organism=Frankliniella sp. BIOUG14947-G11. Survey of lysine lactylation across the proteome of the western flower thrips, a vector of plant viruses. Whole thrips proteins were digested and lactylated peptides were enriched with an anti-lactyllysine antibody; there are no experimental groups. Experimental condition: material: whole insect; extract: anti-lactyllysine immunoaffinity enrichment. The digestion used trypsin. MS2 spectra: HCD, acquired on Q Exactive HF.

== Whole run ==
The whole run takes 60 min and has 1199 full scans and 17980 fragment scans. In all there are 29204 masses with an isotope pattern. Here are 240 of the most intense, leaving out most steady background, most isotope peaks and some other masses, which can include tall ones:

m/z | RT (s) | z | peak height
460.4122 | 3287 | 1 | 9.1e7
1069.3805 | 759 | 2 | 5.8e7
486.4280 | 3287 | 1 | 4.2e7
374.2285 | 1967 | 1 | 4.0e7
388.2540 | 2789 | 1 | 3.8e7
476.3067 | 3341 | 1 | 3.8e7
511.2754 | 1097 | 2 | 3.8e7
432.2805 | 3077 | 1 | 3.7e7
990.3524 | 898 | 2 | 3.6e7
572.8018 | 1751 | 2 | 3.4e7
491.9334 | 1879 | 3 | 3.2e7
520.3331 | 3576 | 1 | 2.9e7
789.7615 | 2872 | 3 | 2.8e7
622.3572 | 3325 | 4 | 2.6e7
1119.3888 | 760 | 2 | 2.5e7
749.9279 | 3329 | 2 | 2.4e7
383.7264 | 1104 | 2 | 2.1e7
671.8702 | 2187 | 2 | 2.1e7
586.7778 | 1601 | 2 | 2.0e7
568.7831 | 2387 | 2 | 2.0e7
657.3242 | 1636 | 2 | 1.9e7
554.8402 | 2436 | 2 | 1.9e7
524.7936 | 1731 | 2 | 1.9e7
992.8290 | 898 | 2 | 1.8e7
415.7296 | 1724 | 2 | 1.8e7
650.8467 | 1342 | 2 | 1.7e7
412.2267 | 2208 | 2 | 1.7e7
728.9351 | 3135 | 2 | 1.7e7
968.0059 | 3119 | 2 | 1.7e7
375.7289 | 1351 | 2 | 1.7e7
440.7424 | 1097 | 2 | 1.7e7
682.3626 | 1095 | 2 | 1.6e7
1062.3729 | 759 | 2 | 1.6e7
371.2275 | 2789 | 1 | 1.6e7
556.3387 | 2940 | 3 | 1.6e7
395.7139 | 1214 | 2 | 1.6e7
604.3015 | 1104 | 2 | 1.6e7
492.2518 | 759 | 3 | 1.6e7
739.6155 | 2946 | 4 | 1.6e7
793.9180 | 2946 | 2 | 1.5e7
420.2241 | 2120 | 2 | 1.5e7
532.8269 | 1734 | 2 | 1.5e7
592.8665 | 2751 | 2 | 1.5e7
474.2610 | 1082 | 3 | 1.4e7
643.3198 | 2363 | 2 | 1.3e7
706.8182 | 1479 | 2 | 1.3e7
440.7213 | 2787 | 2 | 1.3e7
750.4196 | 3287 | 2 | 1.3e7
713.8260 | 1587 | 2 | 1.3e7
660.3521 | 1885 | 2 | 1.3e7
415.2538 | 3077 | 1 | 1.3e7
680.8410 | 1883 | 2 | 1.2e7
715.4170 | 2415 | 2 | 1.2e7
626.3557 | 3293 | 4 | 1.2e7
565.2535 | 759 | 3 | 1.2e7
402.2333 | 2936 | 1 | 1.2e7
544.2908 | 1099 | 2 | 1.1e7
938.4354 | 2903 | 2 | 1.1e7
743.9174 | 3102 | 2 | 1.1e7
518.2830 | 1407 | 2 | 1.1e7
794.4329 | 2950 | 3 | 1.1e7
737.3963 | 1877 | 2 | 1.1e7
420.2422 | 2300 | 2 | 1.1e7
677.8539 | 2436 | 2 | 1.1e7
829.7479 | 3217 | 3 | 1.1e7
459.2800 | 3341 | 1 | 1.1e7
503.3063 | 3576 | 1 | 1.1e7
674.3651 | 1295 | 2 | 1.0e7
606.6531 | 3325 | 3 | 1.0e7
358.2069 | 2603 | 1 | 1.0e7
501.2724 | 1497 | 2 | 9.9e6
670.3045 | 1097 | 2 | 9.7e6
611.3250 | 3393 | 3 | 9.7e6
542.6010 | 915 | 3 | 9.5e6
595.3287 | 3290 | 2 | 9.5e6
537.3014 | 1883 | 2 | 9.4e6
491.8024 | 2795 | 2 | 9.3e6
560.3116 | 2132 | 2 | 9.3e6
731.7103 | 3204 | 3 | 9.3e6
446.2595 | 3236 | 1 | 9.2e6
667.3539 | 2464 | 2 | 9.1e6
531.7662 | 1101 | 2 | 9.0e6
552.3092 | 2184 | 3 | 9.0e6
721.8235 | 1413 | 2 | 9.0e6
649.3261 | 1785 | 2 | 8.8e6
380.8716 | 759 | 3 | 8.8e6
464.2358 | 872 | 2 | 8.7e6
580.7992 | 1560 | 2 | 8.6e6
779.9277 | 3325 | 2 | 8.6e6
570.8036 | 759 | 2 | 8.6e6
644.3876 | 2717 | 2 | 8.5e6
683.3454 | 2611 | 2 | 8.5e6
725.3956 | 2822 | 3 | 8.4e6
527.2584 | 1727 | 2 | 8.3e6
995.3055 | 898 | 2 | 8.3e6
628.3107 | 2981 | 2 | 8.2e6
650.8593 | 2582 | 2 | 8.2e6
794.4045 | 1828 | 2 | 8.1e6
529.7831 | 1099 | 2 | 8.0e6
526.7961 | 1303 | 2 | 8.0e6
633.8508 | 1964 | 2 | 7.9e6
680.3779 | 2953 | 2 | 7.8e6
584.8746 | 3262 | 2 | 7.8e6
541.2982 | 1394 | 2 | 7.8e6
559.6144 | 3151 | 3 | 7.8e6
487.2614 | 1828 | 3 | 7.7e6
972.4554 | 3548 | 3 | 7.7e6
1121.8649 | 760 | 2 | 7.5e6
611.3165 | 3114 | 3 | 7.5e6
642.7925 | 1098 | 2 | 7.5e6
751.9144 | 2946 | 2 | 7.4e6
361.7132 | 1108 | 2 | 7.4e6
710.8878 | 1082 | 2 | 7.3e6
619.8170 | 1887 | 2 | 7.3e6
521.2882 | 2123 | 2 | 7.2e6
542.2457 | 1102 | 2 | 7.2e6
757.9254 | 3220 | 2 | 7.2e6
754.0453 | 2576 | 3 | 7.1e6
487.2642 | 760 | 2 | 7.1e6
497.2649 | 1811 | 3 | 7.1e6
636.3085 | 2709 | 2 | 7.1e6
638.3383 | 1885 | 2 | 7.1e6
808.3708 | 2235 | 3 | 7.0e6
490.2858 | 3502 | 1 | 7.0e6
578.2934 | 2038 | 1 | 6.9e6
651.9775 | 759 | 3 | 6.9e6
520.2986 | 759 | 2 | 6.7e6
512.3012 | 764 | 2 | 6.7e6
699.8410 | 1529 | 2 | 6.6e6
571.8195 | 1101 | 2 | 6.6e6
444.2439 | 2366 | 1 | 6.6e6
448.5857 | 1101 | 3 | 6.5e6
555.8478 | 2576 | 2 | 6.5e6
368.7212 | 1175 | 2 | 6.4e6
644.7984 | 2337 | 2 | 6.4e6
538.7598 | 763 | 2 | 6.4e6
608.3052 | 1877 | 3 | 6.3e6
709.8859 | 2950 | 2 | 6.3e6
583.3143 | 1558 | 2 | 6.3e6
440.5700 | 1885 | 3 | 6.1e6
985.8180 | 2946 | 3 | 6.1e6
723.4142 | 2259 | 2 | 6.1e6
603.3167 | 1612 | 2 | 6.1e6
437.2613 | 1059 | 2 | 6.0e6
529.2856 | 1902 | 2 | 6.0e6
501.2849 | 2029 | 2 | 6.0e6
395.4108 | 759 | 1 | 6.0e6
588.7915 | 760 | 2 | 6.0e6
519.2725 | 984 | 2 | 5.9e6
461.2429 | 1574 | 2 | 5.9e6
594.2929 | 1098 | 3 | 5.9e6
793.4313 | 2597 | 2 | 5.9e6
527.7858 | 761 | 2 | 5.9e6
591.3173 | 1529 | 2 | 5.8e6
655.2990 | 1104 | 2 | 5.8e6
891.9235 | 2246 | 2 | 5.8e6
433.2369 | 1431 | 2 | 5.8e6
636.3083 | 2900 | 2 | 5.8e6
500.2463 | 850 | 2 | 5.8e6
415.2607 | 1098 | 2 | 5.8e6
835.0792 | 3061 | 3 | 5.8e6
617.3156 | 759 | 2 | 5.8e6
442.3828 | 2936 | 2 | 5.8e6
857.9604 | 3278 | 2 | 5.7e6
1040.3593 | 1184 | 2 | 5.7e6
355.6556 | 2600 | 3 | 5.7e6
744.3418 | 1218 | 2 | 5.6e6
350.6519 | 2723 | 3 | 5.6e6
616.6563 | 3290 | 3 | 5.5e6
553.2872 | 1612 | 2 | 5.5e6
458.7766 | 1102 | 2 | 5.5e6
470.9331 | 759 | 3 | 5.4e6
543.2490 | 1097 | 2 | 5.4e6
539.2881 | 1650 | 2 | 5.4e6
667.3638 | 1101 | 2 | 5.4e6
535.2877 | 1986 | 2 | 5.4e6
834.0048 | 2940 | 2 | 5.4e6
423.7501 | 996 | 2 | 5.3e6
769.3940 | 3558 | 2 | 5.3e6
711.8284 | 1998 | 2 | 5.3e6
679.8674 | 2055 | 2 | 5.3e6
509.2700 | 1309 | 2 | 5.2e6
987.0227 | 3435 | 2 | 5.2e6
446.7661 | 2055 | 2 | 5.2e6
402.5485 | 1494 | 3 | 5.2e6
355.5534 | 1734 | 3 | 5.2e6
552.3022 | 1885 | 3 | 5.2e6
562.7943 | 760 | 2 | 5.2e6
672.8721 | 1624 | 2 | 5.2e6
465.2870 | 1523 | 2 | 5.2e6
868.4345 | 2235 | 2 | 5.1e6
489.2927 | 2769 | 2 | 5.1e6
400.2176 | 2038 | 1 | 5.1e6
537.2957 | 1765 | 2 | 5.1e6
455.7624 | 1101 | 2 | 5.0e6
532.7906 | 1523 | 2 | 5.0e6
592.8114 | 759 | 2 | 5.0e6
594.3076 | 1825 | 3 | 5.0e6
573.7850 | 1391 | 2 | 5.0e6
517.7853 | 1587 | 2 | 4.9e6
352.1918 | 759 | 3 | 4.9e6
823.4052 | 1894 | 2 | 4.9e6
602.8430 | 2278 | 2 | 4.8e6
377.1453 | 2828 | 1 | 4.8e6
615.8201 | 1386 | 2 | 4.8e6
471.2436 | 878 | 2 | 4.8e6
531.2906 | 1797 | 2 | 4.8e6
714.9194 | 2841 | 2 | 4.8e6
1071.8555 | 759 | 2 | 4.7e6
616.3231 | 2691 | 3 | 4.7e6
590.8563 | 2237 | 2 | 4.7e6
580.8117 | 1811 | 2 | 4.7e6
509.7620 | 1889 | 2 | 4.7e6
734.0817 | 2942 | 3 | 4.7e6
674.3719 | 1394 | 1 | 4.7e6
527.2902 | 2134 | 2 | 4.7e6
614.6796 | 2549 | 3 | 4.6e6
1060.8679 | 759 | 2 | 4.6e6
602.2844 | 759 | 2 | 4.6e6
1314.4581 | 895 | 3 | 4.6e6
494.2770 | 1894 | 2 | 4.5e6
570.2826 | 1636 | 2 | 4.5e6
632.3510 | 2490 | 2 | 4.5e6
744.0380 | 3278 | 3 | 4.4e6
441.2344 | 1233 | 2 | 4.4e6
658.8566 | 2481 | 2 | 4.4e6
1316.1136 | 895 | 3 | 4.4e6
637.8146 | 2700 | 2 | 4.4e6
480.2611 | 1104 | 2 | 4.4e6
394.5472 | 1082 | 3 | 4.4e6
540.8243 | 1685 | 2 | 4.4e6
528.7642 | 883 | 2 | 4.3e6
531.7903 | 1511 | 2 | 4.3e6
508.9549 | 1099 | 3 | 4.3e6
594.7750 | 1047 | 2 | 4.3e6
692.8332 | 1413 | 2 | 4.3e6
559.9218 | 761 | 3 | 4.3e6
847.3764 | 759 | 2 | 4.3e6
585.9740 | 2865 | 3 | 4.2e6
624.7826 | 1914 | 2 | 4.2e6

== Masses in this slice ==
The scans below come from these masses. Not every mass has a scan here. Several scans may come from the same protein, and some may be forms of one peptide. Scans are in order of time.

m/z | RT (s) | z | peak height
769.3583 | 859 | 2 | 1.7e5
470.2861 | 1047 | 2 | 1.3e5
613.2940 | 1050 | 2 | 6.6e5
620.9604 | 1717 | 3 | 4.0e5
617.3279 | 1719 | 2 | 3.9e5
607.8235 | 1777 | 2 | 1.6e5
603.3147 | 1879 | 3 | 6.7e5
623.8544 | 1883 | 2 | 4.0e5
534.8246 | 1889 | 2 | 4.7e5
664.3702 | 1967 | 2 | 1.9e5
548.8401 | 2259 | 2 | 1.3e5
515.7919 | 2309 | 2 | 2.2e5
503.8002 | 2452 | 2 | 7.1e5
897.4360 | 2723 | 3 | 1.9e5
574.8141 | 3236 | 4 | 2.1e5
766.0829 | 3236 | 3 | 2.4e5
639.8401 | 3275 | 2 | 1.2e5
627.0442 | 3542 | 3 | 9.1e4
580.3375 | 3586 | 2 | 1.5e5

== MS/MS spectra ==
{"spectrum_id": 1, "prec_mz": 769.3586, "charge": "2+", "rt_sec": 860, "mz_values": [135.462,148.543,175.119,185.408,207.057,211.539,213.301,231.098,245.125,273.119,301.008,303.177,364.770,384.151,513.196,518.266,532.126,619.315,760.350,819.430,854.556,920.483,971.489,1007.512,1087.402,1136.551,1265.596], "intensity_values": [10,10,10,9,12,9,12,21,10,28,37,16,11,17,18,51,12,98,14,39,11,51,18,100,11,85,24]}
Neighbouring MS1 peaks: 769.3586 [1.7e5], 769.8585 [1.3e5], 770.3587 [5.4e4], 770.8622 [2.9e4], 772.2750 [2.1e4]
What each peak is:
| m/z | ion |
|---|---|
| 175.119 | y1 +R |
| 303.177 | y3 +GA |
| 518.266 | y6 +GSA |
| 619.315 | y7 +T |
| 819.430 | y8 +K[Lactyl] |
| 920.483 | y9 +T |
| 1007.512 | y10 +S |
| 1136.551 | y11 +E |
| 1265.596 | y12 +E |
| 273.119 | b3 +GNT |
| 384.151 | b4-H2O |
| 513.196 | b5-H2O |
| 245.125 | a3 |
| 760.350 | precursor-H2O²⁺ |
| 231.098 | internal TE |
Call: GNTEESTK[Lactyl]TGSAGAR
Confidence in the match: very likely, 90%

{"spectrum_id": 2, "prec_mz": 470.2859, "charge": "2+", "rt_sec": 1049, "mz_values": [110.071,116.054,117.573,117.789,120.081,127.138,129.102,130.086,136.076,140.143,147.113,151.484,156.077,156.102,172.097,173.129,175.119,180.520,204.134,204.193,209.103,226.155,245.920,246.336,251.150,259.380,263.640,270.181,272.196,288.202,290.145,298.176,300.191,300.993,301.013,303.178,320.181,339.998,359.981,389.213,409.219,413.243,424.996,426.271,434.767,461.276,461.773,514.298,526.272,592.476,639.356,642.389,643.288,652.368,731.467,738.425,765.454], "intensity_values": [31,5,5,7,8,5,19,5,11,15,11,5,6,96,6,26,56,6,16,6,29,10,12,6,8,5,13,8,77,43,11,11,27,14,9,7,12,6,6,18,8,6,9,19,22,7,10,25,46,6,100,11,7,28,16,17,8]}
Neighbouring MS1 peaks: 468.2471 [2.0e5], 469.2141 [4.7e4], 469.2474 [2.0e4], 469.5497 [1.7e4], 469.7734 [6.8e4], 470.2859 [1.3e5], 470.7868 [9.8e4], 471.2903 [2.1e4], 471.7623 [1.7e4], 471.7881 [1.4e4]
What each peak is:
| m/z | ion |
|---|---|
| 175.119 | y1 +R |
| 288.202 | y2 +I |
| 514.298 | y4 +PE |
| 426.271 | b3 +KK[Lactyl]P |
| 652.368 | b5 +PE |
| 765.454 | b6 +I |
| 461.276 | precursor-H2O²⁺ |
| 461.773 | precursor-NH3²⁺ |
Call: KK[Lactyl]PPEIR
Confidence in the match: toss-up, 55%
Could also be: K[Lactyl]KPPEIR [long shot, 25%]
The doubt is over which residue is modified.

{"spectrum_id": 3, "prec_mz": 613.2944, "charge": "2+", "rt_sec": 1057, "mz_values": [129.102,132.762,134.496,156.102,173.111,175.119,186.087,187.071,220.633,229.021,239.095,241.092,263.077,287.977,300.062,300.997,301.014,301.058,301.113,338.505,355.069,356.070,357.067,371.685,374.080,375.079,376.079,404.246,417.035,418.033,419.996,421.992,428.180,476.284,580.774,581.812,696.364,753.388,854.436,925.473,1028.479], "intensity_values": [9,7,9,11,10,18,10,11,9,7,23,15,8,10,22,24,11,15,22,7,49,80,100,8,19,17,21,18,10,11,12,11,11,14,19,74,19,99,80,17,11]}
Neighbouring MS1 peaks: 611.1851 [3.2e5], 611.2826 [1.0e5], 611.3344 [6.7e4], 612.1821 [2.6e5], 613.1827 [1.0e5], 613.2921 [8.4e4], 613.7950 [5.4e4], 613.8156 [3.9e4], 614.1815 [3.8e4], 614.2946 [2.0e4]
What each peak is:
| m/z | ion |
|---|---|
| 175.119 | y1 +R |
| 476.284 | y3 +TK[Lactyl] |
| 696.364 | y5 +GY |
| 753.388 | y6 +G |
| 854.436 | y7 +T |
| 925.473 | y8 +A |
| 187.071 | b2 +AD |
| 301.113 | b3 +N |
Call: ADNATGGYTK[Lactyl]R
Confidence in the match: very likely, 90%

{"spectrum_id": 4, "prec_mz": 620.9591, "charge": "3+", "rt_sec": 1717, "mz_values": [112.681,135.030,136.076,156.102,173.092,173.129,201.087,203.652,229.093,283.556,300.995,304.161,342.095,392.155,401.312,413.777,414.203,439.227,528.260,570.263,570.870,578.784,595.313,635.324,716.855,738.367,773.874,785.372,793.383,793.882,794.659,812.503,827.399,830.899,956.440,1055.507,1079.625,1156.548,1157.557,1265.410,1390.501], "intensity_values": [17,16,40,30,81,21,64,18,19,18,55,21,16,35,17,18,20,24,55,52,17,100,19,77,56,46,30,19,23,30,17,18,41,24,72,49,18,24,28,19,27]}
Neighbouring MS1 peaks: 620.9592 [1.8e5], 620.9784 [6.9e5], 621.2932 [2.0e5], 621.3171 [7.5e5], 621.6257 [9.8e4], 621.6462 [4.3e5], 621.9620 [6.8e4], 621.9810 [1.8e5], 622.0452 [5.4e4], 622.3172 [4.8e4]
What each peak is:
| m/z | ion |
|---|---|
| 304.161 | y2 +ER |
| 570.263 | y4 +HE |
| 827.399 | y6 +GK[Lactyl] |
| 414.203 | y6²⁺ |
| 956.440 | y7 +E |
| 1055.507 | y8 +V |
| 528.260 | y8²⁺ |
| 1156.548 | y9 +T |
| 578.784 | y9²⁺ |
| 635.324 | y10²⁺ +L |
| 716.855 | y11²⁺ +Y |
| 773.874 | y12²⁺ +N |
| 830.899 | y13²⁺ +N |
| 201.087 | b2 +AE |
| 173.092 | a2 |
| 229.093 | internal NN |
| 392.155 | internal NNY |
| 136.076 | immonium Y |
| 1157.557 | y9 M+1 |
Call: AENNYLTVEGK[Lactyl]HEER
Confidence in the match: very likely, 85%

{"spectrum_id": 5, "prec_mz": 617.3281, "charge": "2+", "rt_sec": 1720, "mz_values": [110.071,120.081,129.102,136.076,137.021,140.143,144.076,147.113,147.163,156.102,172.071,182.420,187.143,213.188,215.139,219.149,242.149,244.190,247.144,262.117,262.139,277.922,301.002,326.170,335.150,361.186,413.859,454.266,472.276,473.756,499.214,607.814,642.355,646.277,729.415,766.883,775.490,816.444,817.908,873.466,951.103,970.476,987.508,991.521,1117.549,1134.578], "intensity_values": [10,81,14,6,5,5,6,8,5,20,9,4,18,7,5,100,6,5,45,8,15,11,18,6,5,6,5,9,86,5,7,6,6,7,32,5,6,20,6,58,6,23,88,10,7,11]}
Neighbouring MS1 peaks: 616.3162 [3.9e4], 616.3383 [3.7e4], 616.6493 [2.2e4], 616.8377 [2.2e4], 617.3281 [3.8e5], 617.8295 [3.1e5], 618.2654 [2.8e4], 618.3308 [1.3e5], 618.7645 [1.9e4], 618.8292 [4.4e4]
What each peak is:
| m/z | ion |
|---|---|
| 147.113 | y1 +K |
| 262.139 | y2 +D |
| 472.276 | y4 +PI |
| 729.415 | y6 +GK[Lactyl] |
| 816.444 | y7 +S |
| 873.466 | y8 +G |
| 987.508 | y9 +N |
| 1134.578 | y10 +F |
| 247.144 | b2 +VF |
| 361.186 | b3 +N |
| 129.102 | y1-H2O |
| 454.266 | y4-H2O |
| 970.476 | y9-NH3 |
| 1117.549 | y10-NH3 |
| 219.149 | a2 |
| 144.076 | internal NG-CO |
| 172.071 | internal NG |
| 262.117 | internal FN |
| 326.170 | internal PID |
| 120.081 | immonium F |
Call: VFNGSGK[Lactyl]PIDK
Confidence in the match: very likely, 90%

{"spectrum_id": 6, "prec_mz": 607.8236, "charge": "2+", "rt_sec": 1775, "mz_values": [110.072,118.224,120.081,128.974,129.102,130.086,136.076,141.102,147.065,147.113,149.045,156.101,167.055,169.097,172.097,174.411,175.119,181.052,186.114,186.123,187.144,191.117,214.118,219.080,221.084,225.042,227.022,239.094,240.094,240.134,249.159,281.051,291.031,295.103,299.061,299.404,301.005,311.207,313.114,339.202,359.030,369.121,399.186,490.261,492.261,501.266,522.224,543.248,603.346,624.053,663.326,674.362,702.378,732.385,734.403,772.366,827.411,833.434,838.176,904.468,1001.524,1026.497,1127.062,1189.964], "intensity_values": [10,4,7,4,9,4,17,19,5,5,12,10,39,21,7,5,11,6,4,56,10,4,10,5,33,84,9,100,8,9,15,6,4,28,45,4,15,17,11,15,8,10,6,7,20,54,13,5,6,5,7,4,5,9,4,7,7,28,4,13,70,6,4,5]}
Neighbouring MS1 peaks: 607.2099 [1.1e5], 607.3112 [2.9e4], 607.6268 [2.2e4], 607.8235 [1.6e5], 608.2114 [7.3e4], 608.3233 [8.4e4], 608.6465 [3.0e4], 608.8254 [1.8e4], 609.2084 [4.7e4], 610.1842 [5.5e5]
What each peak is:
| m/z | ion |
|---|---|
| 175.119 | y1 +R |
| 490.261 | y3 +K[Lactyl]D |
| 603.346 | y4 +L |
| 732.385 | y5 +E |
| 833.434 | y6 +T |
| 904.468 | y7 +A |
| 1001.524 | y8 +P |
| 501.266 | y8²⁺ |
| 214.118 | b2 +NV |
| 492.261 | y8-H2O²⁺ |
| 186.123 | a2 |
| 399.186 | internal PATE |
Call: NVPATELK[Lactyl]DR
Confidence in the match: very likely, 90%

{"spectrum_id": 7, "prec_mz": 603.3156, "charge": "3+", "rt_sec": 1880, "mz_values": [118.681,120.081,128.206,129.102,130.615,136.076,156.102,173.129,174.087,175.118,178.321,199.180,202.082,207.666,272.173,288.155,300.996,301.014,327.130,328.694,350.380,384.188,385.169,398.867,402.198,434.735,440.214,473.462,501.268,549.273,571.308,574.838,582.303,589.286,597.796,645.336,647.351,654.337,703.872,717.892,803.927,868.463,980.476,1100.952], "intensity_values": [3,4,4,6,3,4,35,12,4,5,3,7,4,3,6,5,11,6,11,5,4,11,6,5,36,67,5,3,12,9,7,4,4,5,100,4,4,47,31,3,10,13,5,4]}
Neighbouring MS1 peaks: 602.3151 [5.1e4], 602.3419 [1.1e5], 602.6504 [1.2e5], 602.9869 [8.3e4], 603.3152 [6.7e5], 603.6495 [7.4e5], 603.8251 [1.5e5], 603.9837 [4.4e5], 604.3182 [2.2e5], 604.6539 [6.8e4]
What each peak is:
| m/z | ion |
|---|---|
| 175.118 | y1 +R |
| 272.173 | y2 +P |
| 328.694 | y5²⁺ +VER |
| 868.463 | y7 +PD |
| 434.735 | y7²⁺ |
| 549.273 | y10²⁺ +GGD |
| 597.796 | y11²⁺ +P |
| 654.337 | y12²⁺ +L |
| 703.872 | y13²⁺ +V |
| 803.927 | y14²⁺ +K[Lactyl] |
| 202.082 | b2 +NS |
| 402.198 | b3 +K[Lactyl] |
| 501.268 | b4 +V |
| 589.286 | y11-NH3²⁺ |
| 645.336 | y12-H2O²⁺ |
| 384.188 | b3-H2O |
| 385.169 | b3-NH3 |
| 174.087 | a2 |
| 288.155 | internal SK[Lactyl] |
| 327.130 | internal PGGD |
Call: NSK[Lactyl]VLPGGDPDVERPR
Confidence in the match: very likely, 90%

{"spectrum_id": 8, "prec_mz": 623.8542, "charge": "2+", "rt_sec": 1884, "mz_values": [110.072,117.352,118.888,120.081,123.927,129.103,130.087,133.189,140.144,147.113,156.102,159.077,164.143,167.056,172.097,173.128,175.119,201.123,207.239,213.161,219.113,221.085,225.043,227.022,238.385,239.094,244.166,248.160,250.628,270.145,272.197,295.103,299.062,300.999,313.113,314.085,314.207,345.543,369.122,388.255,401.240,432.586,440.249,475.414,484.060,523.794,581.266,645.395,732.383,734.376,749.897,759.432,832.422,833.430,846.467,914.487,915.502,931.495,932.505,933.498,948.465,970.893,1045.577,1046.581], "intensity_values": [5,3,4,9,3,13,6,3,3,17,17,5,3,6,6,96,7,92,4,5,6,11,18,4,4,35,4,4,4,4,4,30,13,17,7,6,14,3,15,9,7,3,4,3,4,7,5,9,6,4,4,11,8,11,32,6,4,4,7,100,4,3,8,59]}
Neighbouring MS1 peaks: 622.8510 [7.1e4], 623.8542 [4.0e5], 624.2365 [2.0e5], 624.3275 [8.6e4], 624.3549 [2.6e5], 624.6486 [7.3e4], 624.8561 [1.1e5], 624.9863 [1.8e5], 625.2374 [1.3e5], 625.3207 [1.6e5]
What each peak is:
| m/z | ion |
|---|---|
| 147.113 | y1 +K |
| 388.255 | y4 +GAI |
| 645.395 | y6 +GK[Lactyl] |
| 759.432 | y7 +N |
| 846.467 | y8 +S |
| 933.498 | y9 +S |
| 1046.581 | y10 +I |
| 523.794 | y10²⁺ |
| 201.123 | b2 +SI |
| 314.207 | b3 +I |
| 401.240 | b4 +S |
| 129.103 | y1-H2O |
| 130.087 | y1-NH3 |
| 173.128 | a2 |
Call: SIISSNGK[Lactyl]GAIK
Confidence in the match: very likely, 90%

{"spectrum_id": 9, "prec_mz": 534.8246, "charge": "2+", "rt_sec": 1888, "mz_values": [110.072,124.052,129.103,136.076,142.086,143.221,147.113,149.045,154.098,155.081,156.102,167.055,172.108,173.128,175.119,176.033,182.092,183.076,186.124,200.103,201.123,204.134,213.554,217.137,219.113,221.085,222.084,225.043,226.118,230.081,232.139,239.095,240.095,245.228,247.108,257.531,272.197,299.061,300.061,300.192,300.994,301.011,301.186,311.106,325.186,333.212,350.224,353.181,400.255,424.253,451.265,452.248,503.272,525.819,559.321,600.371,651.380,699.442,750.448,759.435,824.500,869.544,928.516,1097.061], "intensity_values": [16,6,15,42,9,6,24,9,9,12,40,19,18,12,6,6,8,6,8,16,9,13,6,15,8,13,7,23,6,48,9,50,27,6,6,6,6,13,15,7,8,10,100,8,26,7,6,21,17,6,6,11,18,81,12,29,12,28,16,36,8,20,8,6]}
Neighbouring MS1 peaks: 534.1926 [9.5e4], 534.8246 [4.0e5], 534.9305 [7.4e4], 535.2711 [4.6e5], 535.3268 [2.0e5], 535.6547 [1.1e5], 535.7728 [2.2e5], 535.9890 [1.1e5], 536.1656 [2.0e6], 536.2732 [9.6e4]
What each peak is:
| m/z | ion |
|---|---|
| 147.113 | y1 +K |
| 204.134 | y2 +G |
| 301.186 | y3 +P |
| 400.255 | y4 +V |
| 600.371 | y5 +K[Lactyl] |
| 699.442 | y6 +V |
| 350.224 | y6²⁺ |
| 869.544 | y8 +GL |
| 200.103 | b2 +QA |
| 129.103 | y1-H2O |
| 186.124 | y2-H2O |
| 182.092 | b2-H2O |
| 183.076 | b2-NH3 |
| 240.095 | b3-NH3 |
| 353.181 | b4-NH3 |
| 451.265 | b5-H2O |
| 452.248 | b5-NH3 |
| 651.380 | b6-H2O |
| 750.448 | b7-H2O |
| 424.253 | b8-H2O²⁺ |
| 172.108 | a2 |
| 525.819 | precursor-H2O²⁺ |
| 155.081 | internal PG |
| 272.197 | internal VK[Lactyl]-CO |
| 300.192 | internal VK[Lactyl] |
Call: QAGLVK[Lactyl]VPGK
Confidence in the match: very likely, 90%

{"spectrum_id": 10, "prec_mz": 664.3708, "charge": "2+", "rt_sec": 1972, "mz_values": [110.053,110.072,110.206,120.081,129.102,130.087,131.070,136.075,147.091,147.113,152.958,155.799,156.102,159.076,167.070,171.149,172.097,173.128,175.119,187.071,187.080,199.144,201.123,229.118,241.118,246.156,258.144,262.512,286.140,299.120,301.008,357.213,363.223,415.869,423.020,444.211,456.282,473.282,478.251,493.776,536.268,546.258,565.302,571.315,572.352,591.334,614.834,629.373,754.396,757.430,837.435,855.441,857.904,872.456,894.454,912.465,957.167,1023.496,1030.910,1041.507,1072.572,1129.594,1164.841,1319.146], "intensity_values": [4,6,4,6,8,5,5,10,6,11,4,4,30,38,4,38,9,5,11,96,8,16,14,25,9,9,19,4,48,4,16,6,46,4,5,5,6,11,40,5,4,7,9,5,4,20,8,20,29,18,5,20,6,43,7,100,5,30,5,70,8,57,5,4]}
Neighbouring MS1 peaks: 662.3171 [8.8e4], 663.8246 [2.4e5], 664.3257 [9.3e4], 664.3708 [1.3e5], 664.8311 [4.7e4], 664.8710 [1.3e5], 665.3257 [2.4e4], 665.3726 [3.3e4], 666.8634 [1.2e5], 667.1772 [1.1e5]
What each peak is:
| m/z | ion |
|---|---|
| 175.119 | y1 +R |
| 246.156 | y2 +A |
| 473.282 | y4 +NL |
| 572.352 | y5 +V |
| 629.373 | y6 +G |
| 757.430 | y7 +Q |
| 872.456 | y8 +D |
| 1072.572 | y9 +K[Lactyl] |
| 1129.594 | y10 +G |
| 565.302 | y10²⁺ |
| 614.834 | y11²⁺ +V |
| 199.144 | b2 +VV |
| 456.282 | b4 +GK[Lactyl] |
| 171.149 | a2 |
| 357.213 | internal VGK[Lactyl] |
| 444.211 | internal K[Lactyl]DQ |
Call: VVGK[Lactyl]DQGVNLAR
Confidence in the match: very likely, 90%

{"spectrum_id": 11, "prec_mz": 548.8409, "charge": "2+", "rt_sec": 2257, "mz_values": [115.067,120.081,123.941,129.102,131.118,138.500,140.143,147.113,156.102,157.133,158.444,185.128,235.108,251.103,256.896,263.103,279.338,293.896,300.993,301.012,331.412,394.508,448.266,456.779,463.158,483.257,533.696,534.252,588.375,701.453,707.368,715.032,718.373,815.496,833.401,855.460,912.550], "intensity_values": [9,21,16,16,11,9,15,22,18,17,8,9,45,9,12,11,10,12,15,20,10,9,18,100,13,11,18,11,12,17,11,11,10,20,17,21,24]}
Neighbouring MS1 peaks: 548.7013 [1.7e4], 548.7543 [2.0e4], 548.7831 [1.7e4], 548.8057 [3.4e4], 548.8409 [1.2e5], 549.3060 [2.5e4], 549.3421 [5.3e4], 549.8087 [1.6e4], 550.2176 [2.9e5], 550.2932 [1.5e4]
What each peak is:
| m/z | ion |
|---|---|
| 147.113 | y1 +K |
| 588.375 | y4 +QK[Lactyl]L |
| 701.453 | y5 +L |
| 815.496 | y6 +N |
| 912.550 | y7 +P |
| 456.779 | y7²⁺ |
| 185.128 | b2 +LA |
| 129.102 | y1-H2O |
| 448.266 | y7-NH3²⁺ |
| 157.133 | a2 |
Call: LAPNLQK[Lactyl]LK
Confidence in the match: very likely, 90%

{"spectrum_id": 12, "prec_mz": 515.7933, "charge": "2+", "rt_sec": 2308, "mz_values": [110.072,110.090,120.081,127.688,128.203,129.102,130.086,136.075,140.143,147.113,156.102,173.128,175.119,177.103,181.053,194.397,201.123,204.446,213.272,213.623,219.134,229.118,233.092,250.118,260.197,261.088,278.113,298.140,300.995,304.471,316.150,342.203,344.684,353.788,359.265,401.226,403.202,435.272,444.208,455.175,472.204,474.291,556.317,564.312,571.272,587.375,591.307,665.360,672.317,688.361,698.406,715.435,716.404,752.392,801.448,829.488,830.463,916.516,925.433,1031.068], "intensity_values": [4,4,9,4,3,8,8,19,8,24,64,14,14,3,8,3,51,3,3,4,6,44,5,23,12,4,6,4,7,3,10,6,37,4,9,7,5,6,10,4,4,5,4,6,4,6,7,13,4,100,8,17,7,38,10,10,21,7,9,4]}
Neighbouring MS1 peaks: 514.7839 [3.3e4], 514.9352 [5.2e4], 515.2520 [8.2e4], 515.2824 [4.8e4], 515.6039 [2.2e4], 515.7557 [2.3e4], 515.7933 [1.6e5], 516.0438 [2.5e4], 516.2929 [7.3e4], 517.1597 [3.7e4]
What each peak is:
| m/z | ion |
|---|---|
| 147.113 | y1 +K |
| 260.197 | y2 +L |
| 359.265 | y3 +V |
| 474.291 | y4 +D |
| 587.375 | y5 +L |
| 715.435 | y6 +Q |
| 830.463 | y7 +D |
| 316.150 | b2 +K[Lactyl]D |
| 444.208 | b3 +Q |
| 672.317 | b5 +LD |
| 129.102 | y1-H2O |
| 130.086 | y1-NH3 |
| 698.406 | y6-NH3 |
| 298.140 | b2-H2O |
| 173.128 | a1 |
Call: K[Lactyl]DQLDVLK
Confidence in the match: very likely, 90%

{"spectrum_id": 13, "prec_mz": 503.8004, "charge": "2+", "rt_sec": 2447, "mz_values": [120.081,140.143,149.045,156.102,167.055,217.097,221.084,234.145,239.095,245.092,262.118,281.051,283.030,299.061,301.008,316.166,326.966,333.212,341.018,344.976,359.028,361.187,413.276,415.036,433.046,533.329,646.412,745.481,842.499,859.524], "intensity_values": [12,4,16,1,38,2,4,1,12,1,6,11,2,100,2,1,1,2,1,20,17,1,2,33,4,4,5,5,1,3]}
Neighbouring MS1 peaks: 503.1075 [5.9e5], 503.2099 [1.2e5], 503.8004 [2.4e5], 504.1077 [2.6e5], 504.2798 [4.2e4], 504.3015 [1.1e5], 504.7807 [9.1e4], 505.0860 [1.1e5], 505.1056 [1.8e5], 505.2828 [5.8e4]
What each peak is:
| m/z | ion |
|---|---|
| 234.145 | y2 +SK |
| 333.212 | y3 +V |
| 533.329 | y4 +K[Lactyl] |
| 646.412 | y5 +L |
| 745.481 | y6 +V |
| 859.524 | y7 +N |
| 262.118 | b2 +FN |
| 361.187 | b3 +V |
| 842.499 | y7-NH3 |
| 245.092 | b2-NH3 |
| 120.081 | immonium F |
Call: FNVLK[Lactyl]VSK
Confidence in the match: toss-up, 40%

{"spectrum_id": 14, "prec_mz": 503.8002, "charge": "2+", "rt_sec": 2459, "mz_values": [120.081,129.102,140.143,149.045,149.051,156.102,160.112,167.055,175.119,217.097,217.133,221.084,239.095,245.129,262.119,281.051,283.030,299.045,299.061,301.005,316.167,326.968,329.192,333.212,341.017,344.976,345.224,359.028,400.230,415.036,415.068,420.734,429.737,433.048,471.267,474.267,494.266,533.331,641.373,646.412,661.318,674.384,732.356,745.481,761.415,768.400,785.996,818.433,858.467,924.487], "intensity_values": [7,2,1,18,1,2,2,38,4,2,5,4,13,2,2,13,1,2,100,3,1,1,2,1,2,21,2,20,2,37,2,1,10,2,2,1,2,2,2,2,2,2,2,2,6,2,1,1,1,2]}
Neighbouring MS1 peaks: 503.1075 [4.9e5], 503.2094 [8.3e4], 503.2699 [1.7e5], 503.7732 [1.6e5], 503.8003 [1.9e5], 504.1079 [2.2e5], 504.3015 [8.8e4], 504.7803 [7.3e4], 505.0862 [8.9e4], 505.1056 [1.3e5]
What each peak is:
| m/z | ion |
|---|---|
| 333.212 | y3 +VSK |
| 533.331 | y4 +K[Lactyl] |
| 646.412 | y5 +L |
| 745.481 | y6 +V |
| 262.119 | b2 +FN |
| 474.267 | b4 +VL |
| 674.384 | b5 +K[Lactyl] |
| 129.102 | y1-H2O |
| 120.081 | immonium F |
Call: FNVLK[Lactyl]VSK
Confidence in the match: toss-up, 40%

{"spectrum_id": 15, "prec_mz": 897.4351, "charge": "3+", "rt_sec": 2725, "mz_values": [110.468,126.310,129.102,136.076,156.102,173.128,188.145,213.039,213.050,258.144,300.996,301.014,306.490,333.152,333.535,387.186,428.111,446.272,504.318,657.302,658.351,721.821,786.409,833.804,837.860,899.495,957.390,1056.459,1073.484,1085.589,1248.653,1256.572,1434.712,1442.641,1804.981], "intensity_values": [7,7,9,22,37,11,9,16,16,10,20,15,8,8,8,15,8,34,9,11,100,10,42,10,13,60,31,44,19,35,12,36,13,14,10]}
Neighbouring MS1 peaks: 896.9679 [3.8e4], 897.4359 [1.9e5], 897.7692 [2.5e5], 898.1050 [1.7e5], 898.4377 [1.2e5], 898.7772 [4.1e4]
What each peak is:
| m/z | ion |
|---|---|
| 446.272 | y4 |
| 658.351 | y6 +PD |
| 786.409 | y7 +Q |
| 899.495 | y8 +L |
| 1085.589 | y10 +SV |
| 1248.653 | y11 +Y |
| 1434.712 | y13 +GE |
| 957.390 | b10 |
| 1056.459 | b11 +V |
| 1256.572 | b12 +K[Lactyl] |
| 657.302 | b13²⁺ +G |
| 1442.641 | b14 +E |
| 721.821 | b14²⁺ |
| 837.860 | b16-H2O²⁺ |
| 258.144 | internal K[Lactyl]G |
| 387.186 | internal K[Lactyl]GE |
| 136.076 | immonium Y |
Call: SASESSHGDVVK[Lactyl]GEYSVLQPDGITR
Confidence in the match: toss-up, 40%

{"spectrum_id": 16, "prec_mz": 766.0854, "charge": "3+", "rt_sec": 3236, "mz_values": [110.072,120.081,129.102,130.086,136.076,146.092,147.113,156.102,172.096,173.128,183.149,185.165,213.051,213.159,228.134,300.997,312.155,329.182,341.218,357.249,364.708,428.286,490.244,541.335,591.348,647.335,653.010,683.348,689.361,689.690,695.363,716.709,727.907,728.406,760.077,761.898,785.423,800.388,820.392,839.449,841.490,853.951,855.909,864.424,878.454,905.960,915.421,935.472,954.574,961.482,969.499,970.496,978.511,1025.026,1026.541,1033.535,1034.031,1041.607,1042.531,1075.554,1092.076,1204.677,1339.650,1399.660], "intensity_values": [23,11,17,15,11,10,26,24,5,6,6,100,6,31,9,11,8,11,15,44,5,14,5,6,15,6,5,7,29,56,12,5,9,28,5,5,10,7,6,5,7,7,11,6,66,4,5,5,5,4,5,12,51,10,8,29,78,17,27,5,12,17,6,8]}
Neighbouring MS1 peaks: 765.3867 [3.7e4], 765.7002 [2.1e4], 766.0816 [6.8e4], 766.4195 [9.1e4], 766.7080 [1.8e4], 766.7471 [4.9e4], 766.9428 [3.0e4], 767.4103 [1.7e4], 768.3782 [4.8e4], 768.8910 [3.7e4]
What each peak is:
| m/z | ion |
|---|---|
| 147.113 | y1 +K |
| 357.249 | y3 +PI |
| 428.286 | y4 +A |
| 591.348 | y5 +Y |
| 728.406 | y6 +H |
| 364.708 | y6²⁺ |
| 841.490 | y7 +L |
| 954.574 | y8 +L |
| 1041.607 | y9 +S |
| 1204.677 | y10 +Y |
| 727.907 | y12²⁺ +HL |
| 785.423 | y13²⁺ +D |
| 878.454 | y15²⁺ +GE |
| 978.511 | y16²⁺ +K[Lactyl] |
| 695.363 | y17³⁺ +Q |
| 1092.076 | y18²⁺ +V |
| 213.159 | b2 +LV |
| 341.218 | b3 +Q |
| 541.335 | b4 +K[Lactyl] |
| 490.244 | b8²⁺ |
| 970.496 | b16²⁺ |
| 129.102 | y1-H2O |
| 130.086 | y1-NH3 |
| 969.499 | y16-H2O²⁺ |
| 1033.535 | y17-H2O²⁺ |
| 1034.031 | y17-NH3²⁺ |
| 185.165 | a2 |
| 760.077 | precursor-H2O³⁺ |
| 228.134 | internal VQ |
| 329.182 | internal QK[Lactyl] |
| 110.072 | immonium H |
| 136.076 | immonium Y |
Call: LVQK[Lactyl]GEDHLYSLLHYAPIK
Confidence in the match: very likely, 90%

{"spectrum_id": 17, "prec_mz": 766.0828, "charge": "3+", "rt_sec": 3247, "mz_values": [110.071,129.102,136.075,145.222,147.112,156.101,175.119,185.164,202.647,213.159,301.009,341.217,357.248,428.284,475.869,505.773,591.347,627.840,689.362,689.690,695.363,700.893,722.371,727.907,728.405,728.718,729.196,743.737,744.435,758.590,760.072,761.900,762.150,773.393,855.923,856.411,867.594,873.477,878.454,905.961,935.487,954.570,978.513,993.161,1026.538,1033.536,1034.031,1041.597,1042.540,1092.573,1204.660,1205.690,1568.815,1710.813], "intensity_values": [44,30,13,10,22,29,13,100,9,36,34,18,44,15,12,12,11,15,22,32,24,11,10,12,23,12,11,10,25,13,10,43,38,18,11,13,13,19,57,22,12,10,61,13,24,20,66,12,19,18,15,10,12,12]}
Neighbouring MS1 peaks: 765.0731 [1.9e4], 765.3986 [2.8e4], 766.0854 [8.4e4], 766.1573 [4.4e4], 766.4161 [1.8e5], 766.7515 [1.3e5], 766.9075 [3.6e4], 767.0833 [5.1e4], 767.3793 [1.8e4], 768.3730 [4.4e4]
The same precursor as scan 16 and at about the same time. The peaks in common include that scan's y6, y8, y9, y10, y12²⁺, y15²⁺, y16²⁺ and y17³⁺.
What each peak is:
| m/z | ion |
|---|---|
| 147.112 | y1 +K |
| 357.248 | y3 +PI |
| 428.284 | y4 +A |
| 591.347 | y5 +Y |
| 728.405 | y6 +H |
| 954.570 | y8 +LL |
| 1041.597 | y9 +S |
| 1204.660 | y10 +Y |
| 727.907 | y12²⁺ +HL |
| 878.454 | y15²⁺ +GED |
| 978.513 | y16²⁺ +K[Lactyl] |
| 1042.540 | y17²⁺ +Q |
| 695.363 | y17³⁺ |
| 213.159 | b2 +LV |
| 341.217 | b3 +Q |
| 1092.573 | b9 |
| 1568.815 | b13 |
| 129.102 | y1-H2O |
| 1033.536 | y17-H2O²⁺ |
| 1034.031 | y17-NH3²⁺ |
| 185.164 | a2 |
| 760.072 | precursor-H2O³⁺ |
| 110.071 | immonium H |
| 136.075 | immonium Y |
Call: LVQK[Lactyl]GEDHLYSLLHYAPIK
Confidence in the match: very likely, 90%

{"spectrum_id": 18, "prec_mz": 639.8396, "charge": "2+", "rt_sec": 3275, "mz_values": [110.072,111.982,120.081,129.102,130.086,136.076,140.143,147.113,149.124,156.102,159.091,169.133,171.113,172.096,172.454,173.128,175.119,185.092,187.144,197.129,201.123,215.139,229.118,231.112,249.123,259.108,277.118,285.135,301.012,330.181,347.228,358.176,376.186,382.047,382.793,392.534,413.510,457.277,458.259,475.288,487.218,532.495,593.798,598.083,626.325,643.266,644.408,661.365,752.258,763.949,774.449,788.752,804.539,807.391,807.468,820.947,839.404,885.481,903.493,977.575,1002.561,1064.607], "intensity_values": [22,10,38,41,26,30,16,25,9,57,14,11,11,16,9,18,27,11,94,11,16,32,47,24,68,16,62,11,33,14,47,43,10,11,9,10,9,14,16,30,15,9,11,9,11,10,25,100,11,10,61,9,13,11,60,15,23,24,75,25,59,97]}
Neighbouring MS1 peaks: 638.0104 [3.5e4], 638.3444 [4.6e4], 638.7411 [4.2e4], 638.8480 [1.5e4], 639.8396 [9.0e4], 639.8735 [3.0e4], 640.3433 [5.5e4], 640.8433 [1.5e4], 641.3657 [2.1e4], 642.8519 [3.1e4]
What each peak is:
| m/z | ion |
|---|---|
| 147.113 | y1 +K |
| 347.228 | y2 +K[Lactyl] |
| 475.288 | y3 +Q |
| 661.365 | y4 +W |
| 774.449 | y5 +L |
| 903.493 | y6 +E |
| 1002.561 | y7 +V |
| 277.118 | b2 +EF |
| 376.186 | b3 +V |
| 129.102 | y1-H2O |
| 130.086 | y1-NH3 |
| 457.277 | y3-H2O |
| 458.259 | y3-NH3 |
| 885.481 | y6-H2O |
| 259.108 | b2-H2O |
| 358.176 | b3-H2O |
| 487.218 | b4-H2O |
| 249.123 | a2 |
| 201.123 | internal VE-CO |
| 229.118 | internal VE |
| 120.081 | immonium F |
| 159.091 | immonium W |
Call: EFVELWQK[Lactyl]K
Confidence in the match: very likely, 90%

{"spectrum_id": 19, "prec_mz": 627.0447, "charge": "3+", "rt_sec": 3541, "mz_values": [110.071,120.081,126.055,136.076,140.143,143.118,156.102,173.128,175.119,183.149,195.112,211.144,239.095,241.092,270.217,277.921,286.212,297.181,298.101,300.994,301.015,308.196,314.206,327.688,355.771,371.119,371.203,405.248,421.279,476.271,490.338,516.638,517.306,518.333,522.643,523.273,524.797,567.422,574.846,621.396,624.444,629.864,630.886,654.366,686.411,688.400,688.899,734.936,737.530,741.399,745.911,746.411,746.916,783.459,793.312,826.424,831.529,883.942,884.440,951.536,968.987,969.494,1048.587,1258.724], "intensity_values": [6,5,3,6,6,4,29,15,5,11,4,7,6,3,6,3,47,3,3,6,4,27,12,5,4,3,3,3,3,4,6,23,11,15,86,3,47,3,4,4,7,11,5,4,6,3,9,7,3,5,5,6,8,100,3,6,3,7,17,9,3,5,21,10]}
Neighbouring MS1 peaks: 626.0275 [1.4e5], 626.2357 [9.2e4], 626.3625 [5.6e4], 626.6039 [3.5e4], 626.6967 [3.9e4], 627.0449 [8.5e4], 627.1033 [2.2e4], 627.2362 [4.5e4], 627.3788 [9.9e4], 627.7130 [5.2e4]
What each peak is:
| m/z | ion |
|---|---|
| 175.119 | y1 +R |
| 517.306 | y4 +TLQ |
| 654.366 | y5 +H |
| 327.688 | y5²⁺ |
| 741.399 | y6 +S |
| 371.203 | y6²⁺ |
| 951.536 | y8 +PL |
| 476.271 | y8²⁺ |
| 1048.587 | y9 +P |
| 524.797 | y9²⁺ |
| 1258.724 | y11 +PL |
| 629.864 | y11²⁺ |
| 686.411 | y12²⁺ +L |
| 734.936 | y13²⁺ +P |
| 783.459 | y14²⁺ +P |
| 522.643 | y14³⁺ |
| 314.206 | b2 +K[Lactyl]L |
| 621.396 | b5 +PPL |
| 831.529 | b7 +PL |
| 297.181 | b2-NH3 |
| 173.128 | a1 |
| 286.212 | a2 |
| 183.149 | internal LP-CO |
| 195.112 | internal PP |
| 211.144 | internal LP |
| 308.196 | internal LPP |
| 405.248 | internal PPLP |
| 421.279 | internal LPPL |
| 518.333 | internal PPLPL |
| 110.071 | immonium H |
Call: K[Lactyl]LPPLPLPPLSHTLQR
Confidence in the match: very likely, 90%

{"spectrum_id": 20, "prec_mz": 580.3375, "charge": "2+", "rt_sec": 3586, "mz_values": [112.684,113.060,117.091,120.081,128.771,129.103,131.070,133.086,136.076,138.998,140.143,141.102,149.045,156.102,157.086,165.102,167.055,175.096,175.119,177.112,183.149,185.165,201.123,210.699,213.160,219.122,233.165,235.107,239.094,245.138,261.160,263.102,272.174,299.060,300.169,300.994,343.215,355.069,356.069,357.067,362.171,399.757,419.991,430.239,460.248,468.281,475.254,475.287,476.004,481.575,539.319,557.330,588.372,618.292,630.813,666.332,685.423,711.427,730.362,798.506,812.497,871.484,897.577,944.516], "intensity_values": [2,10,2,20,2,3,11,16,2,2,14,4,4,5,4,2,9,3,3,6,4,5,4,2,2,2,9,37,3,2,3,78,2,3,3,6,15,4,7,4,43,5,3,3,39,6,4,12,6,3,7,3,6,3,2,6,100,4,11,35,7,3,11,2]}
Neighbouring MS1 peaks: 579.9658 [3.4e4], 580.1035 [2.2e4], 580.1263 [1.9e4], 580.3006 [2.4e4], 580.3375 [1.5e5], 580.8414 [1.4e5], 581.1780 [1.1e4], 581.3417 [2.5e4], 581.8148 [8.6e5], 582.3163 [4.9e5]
What each peak is:
| m/z | ion |
|---|---|
| 475.287 | y4 |
| 588.372 | y5 +I |
| 685.423 | y6 +P |
| 343.215 | y6²⁺ |
| 798.506 | y7 +L |
| 399.757 | y7²⁺ |
| 897.577 | y8 +V |
| 263.102 | b2 +DF |
| 362.171 | b3 +V |
| 475.254 | b4 +L |
| 129.103 | y1-H2O |
| 201.123 | y2-NH3 |
| 235.107 | a2 |
| 185.165 | internal VL-CO |
| 213.160 | internal VL |
| 468.281 | internal PIGK[Lactyl] |
| 539.319 | internal PIGK[Lactyl]A |
| 120.081 | immonium F |
Call: DFVLPIGK[Lactyl]AK
Confidence in the match: likely, 75%
Could also be: DFVLPIGKAK[Lactyl] [long shot, 15%]
The doubt is over which residue is modified.

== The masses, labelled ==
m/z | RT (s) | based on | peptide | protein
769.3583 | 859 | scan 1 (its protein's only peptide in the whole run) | GNTEESTK[Lactyl]TGSAGAR | Superoxide dismutase [Cu-Zn]-like (A0A6J1T4V3) (rests on one peptide)
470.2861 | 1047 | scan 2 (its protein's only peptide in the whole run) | KK[Lactyl]PPEIR (uncertain) | Uncharacterized protein LOC113211812 (A0A6J1T390), if the peptide is right (rests on one peptide)
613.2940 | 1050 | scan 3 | ADNATGGYTK[Lactyl]R | Alpha-crystallin A chain-like (A0A6J1SGJ6)
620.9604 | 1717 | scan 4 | AENNYLTVEGK[Lactyl]HEER | Alpha-crystallin A chain-like (A0A6J1SGJ6)
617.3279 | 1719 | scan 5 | VFNGSGK[Lactyl]PIDK | Vacuolar proton pump subunit B (A0A6J1TQZ6)
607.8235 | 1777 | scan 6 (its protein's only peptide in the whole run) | NVPATELK[Lactyl]DR | Probable cytochrome P450 12a4, mitochondrial (A0A9C6UFA3) (rests on one peptide)
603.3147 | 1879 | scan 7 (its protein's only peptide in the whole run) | NSK[Lactyl]VLPGGDPDVERPR | Microsomal glutathione S-transferase 1 (A0A9C6XVR9) (rests on one peptide)
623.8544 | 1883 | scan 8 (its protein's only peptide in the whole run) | SIISSNGK[Lactyl]GAIK | pectin lyase (A0A6J1T322) (rests on one peptide)
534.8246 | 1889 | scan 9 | QAGLVK[Lactyl]VPGK | Vacuolar proton pump subunit B (A0A6J1TQZ6)
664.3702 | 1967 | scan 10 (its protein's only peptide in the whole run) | VVGK[Lactyl]DQGVNLAR | small monomeric GTPase (A0A6J1SGT6) (rests on one peptide)
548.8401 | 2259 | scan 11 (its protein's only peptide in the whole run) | LAPNLQK[Lactyl]LK | Uncharacterized protein LOC113203548 isoform X1 (A0A6J1RZ66) (rests on one peptide)
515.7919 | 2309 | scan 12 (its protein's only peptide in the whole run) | K[Lactyl]DQLDVLK | Nesprin-1 (A0AAE1I095) (rests on one peptide)
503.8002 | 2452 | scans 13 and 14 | FNVLK[Lactyl]VSK (only a guess) | Small ribosomal subunit protein uS17 (A0A6J1SEN7), if the peptide is right
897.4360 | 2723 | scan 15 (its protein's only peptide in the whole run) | SASESSHGDVVK[Lactyl]GEYSVLQPDGITR (only a guess) | Cuticle protein 8-like (A0A9C6U4F9), if the peptide is right (rests on one peptide)
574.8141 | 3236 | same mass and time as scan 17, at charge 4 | LVQK[Lactyl]GEDHLYSLLHYAPIK | NADH dehydrogenase [ubiquinone] 1 beta subcomplex subunit 9 (A0A6J1T6B0)
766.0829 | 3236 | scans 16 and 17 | LVQK[Lactyl]GEDHLYSLLHYAPIK | NADH dehydrogenase [ubiquinone] 1 beta subcomplex subunit 9 (A0A6J1T6B0)
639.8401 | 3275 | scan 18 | EFVELWQK[Lactyl]K | NADH dehydrogenase [ubiquinone] 1 beta subcomplex subunit 9 (A0A6J1T6B0)
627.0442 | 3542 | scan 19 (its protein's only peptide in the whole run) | K[Lactyl]LPPLPLPPLSHTLQR | Peroxisomal carnitine O-octanoyltransferase (A0A6J1TM45) (rests on one peptide)
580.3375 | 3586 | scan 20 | DFVLPIGK[Lactyl]AK (site uncertain) | Pyruvate dehydrogenase E1 component subunit beta (A0A9C6TPB0)

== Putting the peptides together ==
- Scans 3 and 4: 2 peptides of Alpha-crystallin A chain-like (LOC113206544, A0A6J1SGJ6, Frankliniella occidentalis). These scans cover residues 86-111 of its 174 residues.
- Scans 5 and 9: 2 peptides of Vacuolar proton pump subunit B (LOC113217450, A0A6J1TQZ6, Frankliniella occidentalis). These scans cover residues 116-126 and 194-203 of its 497 residues.
- Scans 16, 17 and 18: 2 peptides of NADH dehydrogenase [ubiquinone] 1 beta subcomplex subunit 9 (LOC113213785, A0A6J1T6B0, Frankliniella occidentalis). These scans cover residues 63-81 and 126-134 of its 147 residues.